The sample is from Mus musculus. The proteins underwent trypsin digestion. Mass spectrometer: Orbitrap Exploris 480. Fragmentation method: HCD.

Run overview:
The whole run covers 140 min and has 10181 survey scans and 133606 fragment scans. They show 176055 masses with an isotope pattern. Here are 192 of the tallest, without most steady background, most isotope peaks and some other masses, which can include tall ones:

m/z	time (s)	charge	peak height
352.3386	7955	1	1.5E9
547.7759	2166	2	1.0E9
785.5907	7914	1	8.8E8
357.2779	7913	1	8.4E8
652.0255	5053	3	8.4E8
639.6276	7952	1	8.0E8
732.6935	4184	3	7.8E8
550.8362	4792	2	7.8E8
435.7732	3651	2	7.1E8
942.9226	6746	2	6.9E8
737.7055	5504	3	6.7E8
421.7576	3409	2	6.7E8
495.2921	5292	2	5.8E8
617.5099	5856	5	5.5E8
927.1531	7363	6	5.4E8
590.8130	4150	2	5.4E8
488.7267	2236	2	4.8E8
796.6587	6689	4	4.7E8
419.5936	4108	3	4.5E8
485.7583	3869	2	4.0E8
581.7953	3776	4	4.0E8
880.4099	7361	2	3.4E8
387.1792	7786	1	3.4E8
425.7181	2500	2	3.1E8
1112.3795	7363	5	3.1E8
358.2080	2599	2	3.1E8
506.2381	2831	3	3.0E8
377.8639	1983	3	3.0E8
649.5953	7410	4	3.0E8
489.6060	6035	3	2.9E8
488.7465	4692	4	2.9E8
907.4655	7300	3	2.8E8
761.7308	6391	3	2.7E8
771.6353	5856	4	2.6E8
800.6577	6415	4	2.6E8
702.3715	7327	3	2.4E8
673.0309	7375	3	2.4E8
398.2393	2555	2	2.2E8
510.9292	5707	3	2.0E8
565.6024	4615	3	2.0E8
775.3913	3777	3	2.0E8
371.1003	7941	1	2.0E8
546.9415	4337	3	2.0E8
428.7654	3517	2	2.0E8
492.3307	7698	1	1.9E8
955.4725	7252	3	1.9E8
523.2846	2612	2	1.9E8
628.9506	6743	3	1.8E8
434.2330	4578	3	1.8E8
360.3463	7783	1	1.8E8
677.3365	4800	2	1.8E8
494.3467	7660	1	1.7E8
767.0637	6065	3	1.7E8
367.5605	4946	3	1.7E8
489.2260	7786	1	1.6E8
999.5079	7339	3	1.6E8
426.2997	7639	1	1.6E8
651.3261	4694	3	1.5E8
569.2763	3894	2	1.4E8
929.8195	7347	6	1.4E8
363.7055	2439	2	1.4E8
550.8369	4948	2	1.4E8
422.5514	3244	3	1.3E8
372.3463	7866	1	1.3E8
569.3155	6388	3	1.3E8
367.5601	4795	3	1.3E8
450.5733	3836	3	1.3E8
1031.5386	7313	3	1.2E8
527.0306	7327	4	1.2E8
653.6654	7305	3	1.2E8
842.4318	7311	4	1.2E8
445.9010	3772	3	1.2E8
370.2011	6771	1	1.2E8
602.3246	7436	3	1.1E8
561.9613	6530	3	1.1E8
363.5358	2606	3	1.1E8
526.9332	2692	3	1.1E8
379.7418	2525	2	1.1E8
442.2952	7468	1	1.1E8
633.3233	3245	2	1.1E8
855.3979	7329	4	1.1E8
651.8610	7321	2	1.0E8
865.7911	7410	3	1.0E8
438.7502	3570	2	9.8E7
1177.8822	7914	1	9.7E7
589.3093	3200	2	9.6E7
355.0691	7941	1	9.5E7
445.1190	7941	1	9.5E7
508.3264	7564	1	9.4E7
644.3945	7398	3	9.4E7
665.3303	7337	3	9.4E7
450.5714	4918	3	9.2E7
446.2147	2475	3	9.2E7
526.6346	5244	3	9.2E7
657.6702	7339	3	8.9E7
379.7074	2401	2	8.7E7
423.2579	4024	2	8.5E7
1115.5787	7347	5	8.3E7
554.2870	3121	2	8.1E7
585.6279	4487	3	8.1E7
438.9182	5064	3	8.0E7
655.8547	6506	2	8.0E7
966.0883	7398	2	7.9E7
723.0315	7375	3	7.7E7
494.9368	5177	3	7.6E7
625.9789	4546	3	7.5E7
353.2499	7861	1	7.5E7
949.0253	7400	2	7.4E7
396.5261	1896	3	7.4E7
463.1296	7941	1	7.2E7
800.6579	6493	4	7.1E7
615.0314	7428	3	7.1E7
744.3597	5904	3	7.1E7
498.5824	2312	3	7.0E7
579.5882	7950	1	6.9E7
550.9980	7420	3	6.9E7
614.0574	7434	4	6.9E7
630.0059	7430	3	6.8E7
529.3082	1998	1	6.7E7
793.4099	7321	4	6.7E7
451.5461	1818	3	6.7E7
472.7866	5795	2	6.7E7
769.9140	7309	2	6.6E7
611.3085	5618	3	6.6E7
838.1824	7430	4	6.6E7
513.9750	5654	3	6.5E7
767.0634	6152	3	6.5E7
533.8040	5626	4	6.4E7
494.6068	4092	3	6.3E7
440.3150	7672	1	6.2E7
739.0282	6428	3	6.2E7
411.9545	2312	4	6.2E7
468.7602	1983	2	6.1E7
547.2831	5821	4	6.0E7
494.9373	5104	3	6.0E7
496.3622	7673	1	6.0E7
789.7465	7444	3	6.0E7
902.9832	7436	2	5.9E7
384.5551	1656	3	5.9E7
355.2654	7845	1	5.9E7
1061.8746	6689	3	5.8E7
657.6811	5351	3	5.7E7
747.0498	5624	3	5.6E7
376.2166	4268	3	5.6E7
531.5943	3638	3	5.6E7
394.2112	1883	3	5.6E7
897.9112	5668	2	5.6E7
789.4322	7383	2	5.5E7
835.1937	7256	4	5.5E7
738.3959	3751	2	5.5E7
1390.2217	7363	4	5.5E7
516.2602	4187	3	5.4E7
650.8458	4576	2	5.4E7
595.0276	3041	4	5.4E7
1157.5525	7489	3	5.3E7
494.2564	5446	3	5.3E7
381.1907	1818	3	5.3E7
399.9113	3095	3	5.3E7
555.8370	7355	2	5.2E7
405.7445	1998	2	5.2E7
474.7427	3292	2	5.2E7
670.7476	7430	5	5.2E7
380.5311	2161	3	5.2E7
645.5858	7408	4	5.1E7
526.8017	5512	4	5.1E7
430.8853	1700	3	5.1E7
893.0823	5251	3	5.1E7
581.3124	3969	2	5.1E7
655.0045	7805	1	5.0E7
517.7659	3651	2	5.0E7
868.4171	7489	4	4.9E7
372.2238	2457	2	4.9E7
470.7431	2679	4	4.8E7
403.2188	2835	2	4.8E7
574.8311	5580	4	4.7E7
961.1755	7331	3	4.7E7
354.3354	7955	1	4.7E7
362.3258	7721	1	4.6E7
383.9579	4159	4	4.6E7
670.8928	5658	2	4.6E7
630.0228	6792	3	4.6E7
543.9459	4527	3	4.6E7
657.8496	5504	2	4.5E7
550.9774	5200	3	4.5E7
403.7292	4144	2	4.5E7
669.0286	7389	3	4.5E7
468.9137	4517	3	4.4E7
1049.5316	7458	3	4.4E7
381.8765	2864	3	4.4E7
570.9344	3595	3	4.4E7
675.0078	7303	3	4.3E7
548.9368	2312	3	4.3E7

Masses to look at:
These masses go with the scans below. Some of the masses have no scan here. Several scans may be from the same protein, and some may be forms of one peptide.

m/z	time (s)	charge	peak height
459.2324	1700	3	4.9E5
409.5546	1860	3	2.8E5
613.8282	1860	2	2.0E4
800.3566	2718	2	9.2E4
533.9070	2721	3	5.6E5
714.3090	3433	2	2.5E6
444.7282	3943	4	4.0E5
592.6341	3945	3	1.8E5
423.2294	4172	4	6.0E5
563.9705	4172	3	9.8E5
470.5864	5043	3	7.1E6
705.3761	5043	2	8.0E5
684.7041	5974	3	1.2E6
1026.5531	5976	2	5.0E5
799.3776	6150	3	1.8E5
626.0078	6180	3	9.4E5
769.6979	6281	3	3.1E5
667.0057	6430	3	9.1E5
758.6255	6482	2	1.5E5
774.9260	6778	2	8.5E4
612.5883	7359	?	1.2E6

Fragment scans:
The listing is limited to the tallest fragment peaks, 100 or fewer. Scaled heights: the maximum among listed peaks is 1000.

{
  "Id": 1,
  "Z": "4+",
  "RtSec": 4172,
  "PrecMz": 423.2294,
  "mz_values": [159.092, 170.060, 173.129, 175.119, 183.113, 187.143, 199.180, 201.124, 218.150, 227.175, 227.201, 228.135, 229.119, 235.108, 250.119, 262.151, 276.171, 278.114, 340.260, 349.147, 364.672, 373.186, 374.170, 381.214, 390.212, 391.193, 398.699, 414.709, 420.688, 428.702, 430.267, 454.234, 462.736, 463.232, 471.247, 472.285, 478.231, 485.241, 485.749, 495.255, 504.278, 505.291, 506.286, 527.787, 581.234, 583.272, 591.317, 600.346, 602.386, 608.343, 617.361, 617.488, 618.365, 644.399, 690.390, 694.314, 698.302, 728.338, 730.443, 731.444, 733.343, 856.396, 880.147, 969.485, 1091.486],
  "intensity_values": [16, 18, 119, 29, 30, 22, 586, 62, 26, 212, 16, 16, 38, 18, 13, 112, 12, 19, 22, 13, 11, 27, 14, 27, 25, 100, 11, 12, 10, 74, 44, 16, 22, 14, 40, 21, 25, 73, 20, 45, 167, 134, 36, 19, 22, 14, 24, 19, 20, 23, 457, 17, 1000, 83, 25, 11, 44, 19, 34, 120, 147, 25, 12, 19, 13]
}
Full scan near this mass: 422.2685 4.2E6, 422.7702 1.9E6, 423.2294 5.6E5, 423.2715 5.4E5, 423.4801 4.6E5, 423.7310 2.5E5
Ion assignments:
- 201.124: y2-17
- 218.150: y2
- 276.171: b2
- 364.672: b6^2
- 381.214: y3
- 428.702: b7^2
- 478.231: y4-17
- 485.241: b8^2
- 495.255: y4
- 591.317: y5-17
- 608.343: y5
- 728.338: b6
- 856.396: b7
- 969.485: b8
Possible identities: {"FKAEHDQLLLNYAK": "90%"}

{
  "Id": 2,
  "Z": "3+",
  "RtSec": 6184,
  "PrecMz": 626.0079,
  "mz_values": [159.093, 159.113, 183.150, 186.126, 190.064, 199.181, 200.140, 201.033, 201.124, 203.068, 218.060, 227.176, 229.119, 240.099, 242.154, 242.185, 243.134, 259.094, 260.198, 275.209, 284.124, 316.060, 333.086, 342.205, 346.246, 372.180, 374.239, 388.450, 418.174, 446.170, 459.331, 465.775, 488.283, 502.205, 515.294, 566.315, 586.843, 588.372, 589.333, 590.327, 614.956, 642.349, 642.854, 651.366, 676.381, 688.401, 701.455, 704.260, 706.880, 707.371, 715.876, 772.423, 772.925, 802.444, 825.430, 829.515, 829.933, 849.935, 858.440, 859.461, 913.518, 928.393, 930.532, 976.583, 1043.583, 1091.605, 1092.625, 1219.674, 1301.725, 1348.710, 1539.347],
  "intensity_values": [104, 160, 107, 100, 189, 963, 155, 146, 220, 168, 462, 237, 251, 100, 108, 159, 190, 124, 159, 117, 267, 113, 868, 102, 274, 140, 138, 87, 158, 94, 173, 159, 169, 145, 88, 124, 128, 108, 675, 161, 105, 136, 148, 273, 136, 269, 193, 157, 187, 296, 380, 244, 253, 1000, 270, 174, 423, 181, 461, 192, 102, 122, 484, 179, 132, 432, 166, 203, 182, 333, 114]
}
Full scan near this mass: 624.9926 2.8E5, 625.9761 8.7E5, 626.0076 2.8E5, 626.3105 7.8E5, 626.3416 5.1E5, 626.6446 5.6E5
Ion assignments:
- 199.181: a2
- 227.176: b2
- 275.209: y2
- 342.205: b3
- 346.246: y3
- 459.331: y4
- 588.372: y5
- 701.455: y6
- 715.876: y12-17^2
- 825.430: y14^2
- 829.515: y7
- 976.583: y8
- 1091.605: y9
- 1219.674: y10
- 1348.710: y11
Possible identities: {"LLDSVEQDFQLEIAKK": "99%"}

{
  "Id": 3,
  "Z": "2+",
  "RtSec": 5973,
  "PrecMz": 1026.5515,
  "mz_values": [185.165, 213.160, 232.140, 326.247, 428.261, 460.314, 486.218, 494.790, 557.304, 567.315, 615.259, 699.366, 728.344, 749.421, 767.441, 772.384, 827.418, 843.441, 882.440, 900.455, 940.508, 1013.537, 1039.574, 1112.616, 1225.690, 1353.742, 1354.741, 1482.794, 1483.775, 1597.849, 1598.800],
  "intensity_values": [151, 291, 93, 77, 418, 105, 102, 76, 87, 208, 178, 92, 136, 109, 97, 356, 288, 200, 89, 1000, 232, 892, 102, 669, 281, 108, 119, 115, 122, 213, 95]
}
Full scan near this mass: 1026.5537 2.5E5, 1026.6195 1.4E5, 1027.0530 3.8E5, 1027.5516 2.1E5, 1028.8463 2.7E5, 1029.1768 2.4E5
Ion assignments:
- 185.165: a2
- 213.160: b2
- 232.140: y2
- 326.247: b3
- 428.261: y4
- 486.218: internal-DEQL
- 557.304: y5
- 699.366: b6
- 772.384: y7
- 827.418: b7
- 843.441: y8
- 882.440: y9-18
- 900.455: y9
- 940.508: b8
- 1013.537: y10
- 1039.574: b9
- 1112.616: y11
- 1225.690: y12
- 1353.742: y13
- 1354.741: y13 13C
- 1482.794: y14
- 1597.849: y15
Possible identities: {"VIIEDEQLVLGASQEPVGR": "99%"}

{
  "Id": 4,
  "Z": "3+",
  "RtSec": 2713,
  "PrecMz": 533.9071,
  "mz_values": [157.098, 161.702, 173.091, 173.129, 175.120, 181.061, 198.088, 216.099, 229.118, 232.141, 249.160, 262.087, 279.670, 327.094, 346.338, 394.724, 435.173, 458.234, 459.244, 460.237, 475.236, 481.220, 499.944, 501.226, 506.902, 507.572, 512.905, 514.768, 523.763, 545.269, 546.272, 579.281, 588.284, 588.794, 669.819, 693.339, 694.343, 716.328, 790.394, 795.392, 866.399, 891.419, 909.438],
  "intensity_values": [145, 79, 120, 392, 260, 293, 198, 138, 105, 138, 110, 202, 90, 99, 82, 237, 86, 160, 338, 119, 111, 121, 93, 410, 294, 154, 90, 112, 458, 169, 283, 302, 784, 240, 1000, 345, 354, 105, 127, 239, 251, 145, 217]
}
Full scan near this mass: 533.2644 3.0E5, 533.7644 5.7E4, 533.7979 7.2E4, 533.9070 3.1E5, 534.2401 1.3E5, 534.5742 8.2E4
Ion assignments:
- 175.120: y1
- 198.088: b2-64
- 262.087: b2
- 394.724: y6^2
- 459.244: y7^2
- 514.768: y8-18^2
- 523.763: y8^2
- 579.281: y9-18^2
- 588.284: y9^2
- 669.819: y10^2
Possible identities: {"NM(+15.99)YEEEINETRR": "99%"}

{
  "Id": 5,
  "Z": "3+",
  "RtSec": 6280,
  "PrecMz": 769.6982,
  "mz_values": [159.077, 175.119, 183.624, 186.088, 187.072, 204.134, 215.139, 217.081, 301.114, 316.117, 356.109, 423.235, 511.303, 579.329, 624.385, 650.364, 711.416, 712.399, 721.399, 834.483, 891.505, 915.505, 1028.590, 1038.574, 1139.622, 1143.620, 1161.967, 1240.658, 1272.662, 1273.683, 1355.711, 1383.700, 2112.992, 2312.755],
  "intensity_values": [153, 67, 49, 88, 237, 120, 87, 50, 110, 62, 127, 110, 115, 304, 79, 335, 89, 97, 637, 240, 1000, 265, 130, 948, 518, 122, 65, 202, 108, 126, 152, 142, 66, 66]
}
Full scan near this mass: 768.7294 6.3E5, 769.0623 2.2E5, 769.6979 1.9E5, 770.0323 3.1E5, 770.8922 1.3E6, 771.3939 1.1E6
Ion assignments:
- 159.077: a2
- 187.072: b2
- 204.134: y2
- 316.117: internal-EDA
- 511.303: y5
- 624.385: y6
- 711.416: y7
- 915.505: y9
- 1028.590: y10
- 1143.620: y11
- 1272.662: y12
- 1383.700: y13-17
Possible identities: {"GEIEEDAYQEDLGFSLGHLGK": "90%"}

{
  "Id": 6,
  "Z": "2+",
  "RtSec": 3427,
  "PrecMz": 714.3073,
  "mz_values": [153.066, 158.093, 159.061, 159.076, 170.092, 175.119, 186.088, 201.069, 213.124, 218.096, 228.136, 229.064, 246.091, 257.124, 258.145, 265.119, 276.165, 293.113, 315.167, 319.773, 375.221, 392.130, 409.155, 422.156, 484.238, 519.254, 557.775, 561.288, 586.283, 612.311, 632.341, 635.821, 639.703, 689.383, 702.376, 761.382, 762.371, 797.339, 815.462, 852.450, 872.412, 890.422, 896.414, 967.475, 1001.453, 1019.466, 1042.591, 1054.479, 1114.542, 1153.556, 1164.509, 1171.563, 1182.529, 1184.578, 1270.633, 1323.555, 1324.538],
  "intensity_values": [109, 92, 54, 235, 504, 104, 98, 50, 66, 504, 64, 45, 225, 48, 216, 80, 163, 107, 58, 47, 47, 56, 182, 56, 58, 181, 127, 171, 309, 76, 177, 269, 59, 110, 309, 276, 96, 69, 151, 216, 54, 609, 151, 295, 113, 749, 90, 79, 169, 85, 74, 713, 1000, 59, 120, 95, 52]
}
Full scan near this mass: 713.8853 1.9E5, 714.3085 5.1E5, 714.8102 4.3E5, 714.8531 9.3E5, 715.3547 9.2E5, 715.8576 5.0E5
Ion assignments:
- 158.093: y1-17
- 175.119: y1
- 218.096: a2
- 228.136: internal-IN
- 229.064: b2-17
- 246.091: b2
- 265.119: internal-YE-28
- 276.165: y2
- 293.113: internal-YE
- 392.130: b3-17
- 409.155: b3
- 422.156: internal-YEE
- 519.254: y4
- 632.341: y5
- 761.382: y6
- 872.412: y7-18
- 890.422: y7
- 1001.453: y8-18
- 1019.466: y8
- 1164.509: y9-18
- 1182.529: y9
Possible identities: {"NMYEEEINETR": "99%"}

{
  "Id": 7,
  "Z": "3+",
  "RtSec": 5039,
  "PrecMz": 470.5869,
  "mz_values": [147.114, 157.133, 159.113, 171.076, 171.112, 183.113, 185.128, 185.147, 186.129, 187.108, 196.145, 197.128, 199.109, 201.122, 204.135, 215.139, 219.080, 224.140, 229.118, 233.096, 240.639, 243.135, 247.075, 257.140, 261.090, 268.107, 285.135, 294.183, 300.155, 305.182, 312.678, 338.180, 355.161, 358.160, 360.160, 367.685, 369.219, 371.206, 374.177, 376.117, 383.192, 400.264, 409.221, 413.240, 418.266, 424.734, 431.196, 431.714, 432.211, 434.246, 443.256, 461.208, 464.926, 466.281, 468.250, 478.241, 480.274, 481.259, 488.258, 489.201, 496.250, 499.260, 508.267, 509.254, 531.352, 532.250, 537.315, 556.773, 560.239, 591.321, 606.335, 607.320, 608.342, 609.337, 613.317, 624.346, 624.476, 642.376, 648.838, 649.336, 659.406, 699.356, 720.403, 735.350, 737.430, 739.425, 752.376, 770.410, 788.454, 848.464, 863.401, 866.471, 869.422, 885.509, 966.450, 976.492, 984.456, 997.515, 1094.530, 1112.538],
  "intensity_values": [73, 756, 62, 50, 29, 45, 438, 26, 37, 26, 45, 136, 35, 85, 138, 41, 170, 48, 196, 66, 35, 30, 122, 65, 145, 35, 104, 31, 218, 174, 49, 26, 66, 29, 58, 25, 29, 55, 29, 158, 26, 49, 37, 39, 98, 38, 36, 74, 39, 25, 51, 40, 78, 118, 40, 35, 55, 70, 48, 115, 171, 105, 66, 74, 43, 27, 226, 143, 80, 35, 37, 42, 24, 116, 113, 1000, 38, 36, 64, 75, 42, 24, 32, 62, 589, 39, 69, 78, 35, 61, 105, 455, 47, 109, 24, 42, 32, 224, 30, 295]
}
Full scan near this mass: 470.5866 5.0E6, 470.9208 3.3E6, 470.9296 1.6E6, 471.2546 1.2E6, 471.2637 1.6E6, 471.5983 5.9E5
Ion assignments:
- 147.114: y1
- 157.133: a2
- 183.113: internal-IS-18
- 185.128: b2
- 186.129: b2 13C
- 201.122: internal-IS
- 215.139: internal-EI-28
- 219.080: internal-DM-28
- 229.118: internal-LD
- 233.096: internal-ME-28
- 243.135: internal-EI
- 247.075: internal-DM
- 261.090: internal-ME
- 300.155: internal-ALD
- 312.678: y5^2
- 360.160: internal-LDM
- 369.219: y6^2
- 374.177: internal-MEI
- 376.117: internal-DME
- 413.240: b4
- 424.734: y7-18^2
- 431.196: internal-ALDM
- 461.208: internal-MEIS
- 466.281: y3
- 478.241: internal-SAYR
- 489.201: internal-LDME
- 499.260: y8^2
- 537.315: y4
- 556.773: y9^2
- 606.335: y5-18
- 607.320: y5-17
- 613.317: y10^2
- 624.346: y5
- 648.838: y11^2
- 649.336: y11^2 13C
- 720.403: y6-17
- 737.430: y6
- 848.464: y7-18
- 866.471: y7
- 997.515: y8
- 1094.530: y9-18
- 1112.538: y9
Possible identities: {"LALDMEISAYRK": "99%"}
Looks chimeric with: QLFHPEQLITGK, 3+, precursor 470.93. Ions: y2 204.135, y3 305.182, y4 418.266, y5 531.352, y6 659.406, b6 752.376, y7 788.454, y8 885.509

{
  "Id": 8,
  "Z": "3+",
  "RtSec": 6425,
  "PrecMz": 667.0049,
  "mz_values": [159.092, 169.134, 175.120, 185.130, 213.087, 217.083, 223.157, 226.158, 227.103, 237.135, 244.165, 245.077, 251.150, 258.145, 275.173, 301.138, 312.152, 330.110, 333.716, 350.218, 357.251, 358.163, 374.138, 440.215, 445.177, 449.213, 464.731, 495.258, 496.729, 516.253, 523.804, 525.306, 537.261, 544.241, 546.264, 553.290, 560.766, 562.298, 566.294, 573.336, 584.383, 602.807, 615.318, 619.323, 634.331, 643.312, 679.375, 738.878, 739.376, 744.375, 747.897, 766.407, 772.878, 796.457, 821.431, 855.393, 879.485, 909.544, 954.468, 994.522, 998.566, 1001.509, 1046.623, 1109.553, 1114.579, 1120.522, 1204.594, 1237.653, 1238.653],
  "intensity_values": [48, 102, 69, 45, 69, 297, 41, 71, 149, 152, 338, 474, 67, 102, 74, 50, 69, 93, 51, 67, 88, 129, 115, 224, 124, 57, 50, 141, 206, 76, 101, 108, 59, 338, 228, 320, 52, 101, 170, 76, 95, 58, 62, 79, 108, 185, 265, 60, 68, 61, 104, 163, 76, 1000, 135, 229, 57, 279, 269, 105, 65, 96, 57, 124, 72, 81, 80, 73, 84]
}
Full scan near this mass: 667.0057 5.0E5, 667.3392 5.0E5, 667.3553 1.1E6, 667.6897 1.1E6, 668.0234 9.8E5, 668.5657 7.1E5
Ion assignments:
- 217.083: a2
- 245.077: b2
- 258.145: y2-17
- 275.173: y2
- 358.163: b3
- 495.258: y4
- 544.241: b5-18
- 546.264: y10-18^2
- 560.766: b10^2
- 566.294: y5
- 619.323: y11^2
- 679.375: y6
- 738.878: y14-18^2
- 739.376: y14-17^2
- 744.375: b14-17^2
- 747.897: y14^2
- 766.407: y7
- 772.878: b15-17^2
- 821.431: y15^2
- 879.485: y8
- 994.522: y9
- 1109.553: y10
- 1120.522: b10
- 1237.653: y11
- 1238.653: y11 13C
Possible identities: {"DELFGTVKDDLSLAGYQK": "99%"}
Looks chimeric with: VPEM(+15.99)AVPDVHLPDVQLPK, 3+, precursor 667.36. Ions: y2 244.165, y3 357.251, y5 584.383, b6 643.312, y7 796.457, b8 855.393, y8 909.544, b9 954.468

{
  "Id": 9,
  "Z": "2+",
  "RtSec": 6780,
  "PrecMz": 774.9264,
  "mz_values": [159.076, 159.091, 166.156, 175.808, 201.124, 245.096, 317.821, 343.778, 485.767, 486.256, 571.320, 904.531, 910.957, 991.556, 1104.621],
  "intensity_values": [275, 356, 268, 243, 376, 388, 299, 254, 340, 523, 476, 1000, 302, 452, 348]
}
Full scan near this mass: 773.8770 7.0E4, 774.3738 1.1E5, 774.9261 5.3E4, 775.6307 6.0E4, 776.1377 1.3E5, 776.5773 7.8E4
Ion assignments:
- 201.124: b2
- 904.531: y8
- 991.556: y9
- 1104.621: y10
Possible identities: {"ISPM(+15.99)LSPFISSVVR": "90%"}

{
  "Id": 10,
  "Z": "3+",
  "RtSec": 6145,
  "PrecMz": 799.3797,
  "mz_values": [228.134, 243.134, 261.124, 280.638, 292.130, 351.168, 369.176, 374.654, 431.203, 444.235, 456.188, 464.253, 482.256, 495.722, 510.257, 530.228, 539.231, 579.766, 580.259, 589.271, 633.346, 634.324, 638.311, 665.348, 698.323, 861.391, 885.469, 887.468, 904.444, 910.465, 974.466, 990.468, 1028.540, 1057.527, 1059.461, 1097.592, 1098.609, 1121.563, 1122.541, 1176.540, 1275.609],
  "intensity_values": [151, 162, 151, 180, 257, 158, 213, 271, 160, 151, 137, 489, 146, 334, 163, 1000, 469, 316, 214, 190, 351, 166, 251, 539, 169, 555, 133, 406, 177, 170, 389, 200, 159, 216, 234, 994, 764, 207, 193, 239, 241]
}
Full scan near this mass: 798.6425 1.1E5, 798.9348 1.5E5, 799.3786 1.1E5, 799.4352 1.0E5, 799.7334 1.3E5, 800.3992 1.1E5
Ion assignments:
- 243.134: internal-LE
- 374.654: b7^2
- 431.203: b8^2
- 464.253: y4
- 495.722: b9^2
- 530.228: b10-18^2
- 539.231: b10^2
- 579.766: b11-18^2
- 634.324: y6-64
- 638.311: b12^2
- 698.323: y6
- 861.391: b8
- 974.466: y8
- 1059.461: b10-18
- 1121.563: y9
- 1176.540: b11
- 1275.609: b12
Possible identities: {"HTHEGDALESVVFIYSM(+15.99)PGYK": "90%"}

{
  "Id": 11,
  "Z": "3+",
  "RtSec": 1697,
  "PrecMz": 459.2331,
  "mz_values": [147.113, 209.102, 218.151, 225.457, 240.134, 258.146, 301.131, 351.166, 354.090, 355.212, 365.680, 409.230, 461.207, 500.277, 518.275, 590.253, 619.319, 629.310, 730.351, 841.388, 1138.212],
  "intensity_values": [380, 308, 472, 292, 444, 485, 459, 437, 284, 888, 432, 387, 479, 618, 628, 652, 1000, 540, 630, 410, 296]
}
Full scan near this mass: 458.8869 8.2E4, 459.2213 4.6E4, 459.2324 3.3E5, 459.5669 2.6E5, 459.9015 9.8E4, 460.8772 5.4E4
Ion assignments:
- 147.113: y1
- 209.102: internal-HA
- 218.151: y2
- 240.134: b2-18
- 258.146: b2
- 301.131: internal-YH
- 355.212: y3
- 365.680: y6-17^2
- 500.277: b4
- 518.275: y4
- 619.319: y5
- 629.310: b5
- 730.351: y6-17
- 841.388: b7-17
Possible identities: {"KEELEQTYHAK": "99%"}

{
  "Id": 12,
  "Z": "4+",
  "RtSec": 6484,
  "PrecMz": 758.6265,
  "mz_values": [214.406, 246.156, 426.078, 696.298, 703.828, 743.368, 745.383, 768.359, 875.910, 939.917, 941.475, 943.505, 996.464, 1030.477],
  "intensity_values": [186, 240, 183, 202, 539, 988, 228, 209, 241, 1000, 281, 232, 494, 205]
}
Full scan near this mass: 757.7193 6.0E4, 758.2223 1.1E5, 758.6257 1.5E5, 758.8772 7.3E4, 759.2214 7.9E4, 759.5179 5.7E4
Ion assignments:
- 696.298: y5
- 703.828: y11^2
- 768.359: y12^2
- 875.910: y14^2
- 939.917: y16^2
- 996.464: y17^2
Possible identities: {"VIIEDEQLVLGASQEPVGRWDQDYDR picked at isotope +1": "60%"}

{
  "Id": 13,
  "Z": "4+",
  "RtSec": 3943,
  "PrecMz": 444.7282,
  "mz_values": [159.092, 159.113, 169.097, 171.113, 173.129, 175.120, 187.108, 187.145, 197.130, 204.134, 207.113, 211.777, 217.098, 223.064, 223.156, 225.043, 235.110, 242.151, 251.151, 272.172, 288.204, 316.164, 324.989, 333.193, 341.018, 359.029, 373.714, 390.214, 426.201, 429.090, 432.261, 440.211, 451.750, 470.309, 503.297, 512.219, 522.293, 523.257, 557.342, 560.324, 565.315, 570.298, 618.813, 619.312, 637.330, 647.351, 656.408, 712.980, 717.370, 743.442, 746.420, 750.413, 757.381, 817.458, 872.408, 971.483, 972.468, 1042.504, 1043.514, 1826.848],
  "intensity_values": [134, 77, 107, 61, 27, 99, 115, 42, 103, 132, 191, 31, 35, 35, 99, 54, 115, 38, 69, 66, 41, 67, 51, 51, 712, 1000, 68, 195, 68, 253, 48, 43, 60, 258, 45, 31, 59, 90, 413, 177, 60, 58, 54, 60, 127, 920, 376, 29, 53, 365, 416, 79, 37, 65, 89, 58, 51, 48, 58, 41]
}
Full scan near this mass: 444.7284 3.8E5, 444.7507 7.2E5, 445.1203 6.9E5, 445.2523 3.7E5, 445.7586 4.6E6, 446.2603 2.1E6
Ion assignments:
- 159.092: imm(W)
- 316.164: y2-17
- 333.193: y2
- 426.201: b4-17
- 432.261: y3
- 618.813: y11^2
- 619.312: y11^2 13C
- 637.330: b6
- 757.381: y6
- 872.408: y7
- 971.483: y8
Possible identities: {"QKEGPPPAVDGMHVWK": "90%"}

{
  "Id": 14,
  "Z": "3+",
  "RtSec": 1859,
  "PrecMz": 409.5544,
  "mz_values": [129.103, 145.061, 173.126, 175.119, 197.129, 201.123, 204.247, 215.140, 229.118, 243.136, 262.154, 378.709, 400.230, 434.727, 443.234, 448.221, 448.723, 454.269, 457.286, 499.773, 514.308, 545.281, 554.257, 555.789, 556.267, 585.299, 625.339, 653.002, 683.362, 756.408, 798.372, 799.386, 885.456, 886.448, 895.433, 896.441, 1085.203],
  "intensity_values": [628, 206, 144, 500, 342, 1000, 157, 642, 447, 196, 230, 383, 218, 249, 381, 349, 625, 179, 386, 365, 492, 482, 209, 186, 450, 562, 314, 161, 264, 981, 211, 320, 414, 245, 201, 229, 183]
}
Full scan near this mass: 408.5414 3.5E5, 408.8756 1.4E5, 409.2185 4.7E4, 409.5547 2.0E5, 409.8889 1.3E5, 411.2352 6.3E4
Ion assignments:
- 175.119: y1
- 201.123: a2
- 215.140: internal-EL-28
- 229.118: b2
- 243.136: internal-EL
- 378.709: y8^2
- 443.234: y9^2
- 457.286: y4
- 499.773: y10^2
- 514.308: y5
- 555.789: y11-17^2
- 625.339: y6-17
- 756.408: y8
- 885.456: y9
Possible identities: {"VELEGGQGPGKR": "99%"}

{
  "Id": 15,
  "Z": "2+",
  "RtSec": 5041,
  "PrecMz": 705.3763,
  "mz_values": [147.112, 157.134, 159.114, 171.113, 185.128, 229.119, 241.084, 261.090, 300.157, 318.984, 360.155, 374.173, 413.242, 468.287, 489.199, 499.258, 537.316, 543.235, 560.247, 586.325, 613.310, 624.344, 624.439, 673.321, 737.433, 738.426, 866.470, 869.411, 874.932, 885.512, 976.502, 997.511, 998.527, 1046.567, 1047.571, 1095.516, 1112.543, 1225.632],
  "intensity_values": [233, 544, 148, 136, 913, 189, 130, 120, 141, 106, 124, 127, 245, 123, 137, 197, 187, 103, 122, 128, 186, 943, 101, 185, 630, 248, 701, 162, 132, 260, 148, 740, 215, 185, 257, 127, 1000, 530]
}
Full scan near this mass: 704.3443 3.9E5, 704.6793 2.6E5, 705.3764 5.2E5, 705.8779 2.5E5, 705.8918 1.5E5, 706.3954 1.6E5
The same neutral mass as scan 7, in a different charge state and at about the same time. The peaks in common include scan 7's y4, y5, y6, y7, y8, y8^2, y9 and y10^2.
Ion assignments:
- 147.112: y1
- 157.134: a2
- 185.128: b2
- 229.119: internal-LD
- 261.090: internal-ME
- 300.157: internal-ALD
- 360.155: internal-LDM
- 374.173: internal-MEI
- 413.242: b4
- 489.199: internal-LDME
- 499.258: y8^2
- 537.316: y4
- 613.310: y10^2
- 624.344: y5
- 673.321: b6
- 737.433: y6
- 866.470: y7
- 997.511: y8
- 1095.516: y9-17
- 1112.543: y9
- 1225.632: y10
Possible identities: {"LALDMEISAYRK": "99%"}

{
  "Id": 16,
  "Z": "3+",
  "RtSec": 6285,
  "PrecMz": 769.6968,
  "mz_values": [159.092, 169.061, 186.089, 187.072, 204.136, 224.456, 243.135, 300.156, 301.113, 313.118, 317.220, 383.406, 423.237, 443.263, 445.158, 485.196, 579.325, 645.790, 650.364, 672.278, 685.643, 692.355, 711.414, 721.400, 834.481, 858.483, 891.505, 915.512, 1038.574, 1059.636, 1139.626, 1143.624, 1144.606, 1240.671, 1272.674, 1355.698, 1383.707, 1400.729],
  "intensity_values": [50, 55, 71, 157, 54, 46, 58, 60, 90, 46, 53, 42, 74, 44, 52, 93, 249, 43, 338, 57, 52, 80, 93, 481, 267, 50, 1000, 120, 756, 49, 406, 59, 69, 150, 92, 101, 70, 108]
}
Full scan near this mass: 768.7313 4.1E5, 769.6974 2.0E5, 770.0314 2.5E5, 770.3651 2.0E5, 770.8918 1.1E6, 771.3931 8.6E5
Same precursor as scan 5 and at about the same time. Shared peaks include that scan's b2, y2, y7, y9, y11 and y12.
Ion assignments:
- 169.061: b2-18
- 187.072: b2
- 204.136: y2
- 300.156: b3
- 317.220: y3
- 692.355: y13-17^2
- 711.414: y7
- 858.483: y8
- 915.512: y9
- 1143.624: y11
- 1272.674: y12
- 1383.707: y13-17
- 1400.729: y13
Possible identities: {"GEIEEDAYQEDLGFSLGHLGK": "99%"}

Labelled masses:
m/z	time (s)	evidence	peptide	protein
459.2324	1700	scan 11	KEELEQTYHAK	Lmnb1
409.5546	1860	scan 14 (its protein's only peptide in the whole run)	VELEGGQGPGKR	Itga7 (rests on one peptide)
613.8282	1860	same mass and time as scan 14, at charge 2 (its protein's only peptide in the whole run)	VELEGGQGPGKR	Itga7 (rests on one peptide)
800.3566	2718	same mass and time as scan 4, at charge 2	NM(+15.99)YEEEINETRR	Lmnb1
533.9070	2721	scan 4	NM(+15.99)YEEEINETRR	Lmnb1
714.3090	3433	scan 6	NMYEEEINETR	Lmnb1
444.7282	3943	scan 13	QKEGPPPAVDGMHVWK	Pcyox1
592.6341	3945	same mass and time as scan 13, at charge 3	QKEGPPPAVDGMHVWK	Pcyox1
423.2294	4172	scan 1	FKAEHDQLLLNYAK	Lmnb1
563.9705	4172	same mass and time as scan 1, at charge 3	FKAEHDQLLLNYAK	Lmnb1
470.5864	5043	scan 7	LALDMEISAYRK	Lmnb1 (or a close relative)
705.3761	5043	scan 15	LALDMEISAYRK	Lmnb1 (or a close relative)
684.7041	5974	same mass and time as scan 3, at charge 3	VIIEDEQLVLGASQEPVGR	Twf2
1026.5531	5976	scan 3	VIIEDEQLVLGASQEPVGR	Twf2
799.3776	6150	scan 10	HTHEGDALESVVFIYSM(+15.99)PGYK	Twf2
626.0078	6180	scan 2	LLDSVEQDFQLEIAKK	Twf2
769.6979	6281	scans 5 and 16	GEIEEDAYQEDLGFSLGHLGK	Prpf31
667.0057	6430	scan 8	DELFGTVKDDLSLAGYQK	Twf2
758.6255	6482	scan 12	VIIEDEQLVLGASQEPVGRWDQDYDR picked at isotope +1 (uncertain)	Twf2, if the peptide is right
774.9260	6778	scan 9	ISPM(+15.99)LSPFISSVVR	Babam2
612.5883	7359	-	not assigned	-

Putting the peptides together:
- Scans 1, 4, 6, 7, 11 and 15: 5 peptides of Lamin-B1 (Lmnb1, P14733). These scans cover residues 111-124, 211-222, 262-272 and 369-380 of its 588 residues. 1 of the peptides could also come from a close relative.
- Scans 2, 3, 8 and 10: 4 peptides of Twinfilin-2 (Twf2, Q9Z0P5). These scans cover residues 30-48, 119-136, 243-263 and 279-294 of its 349 residues. Scan 12 may belong here too.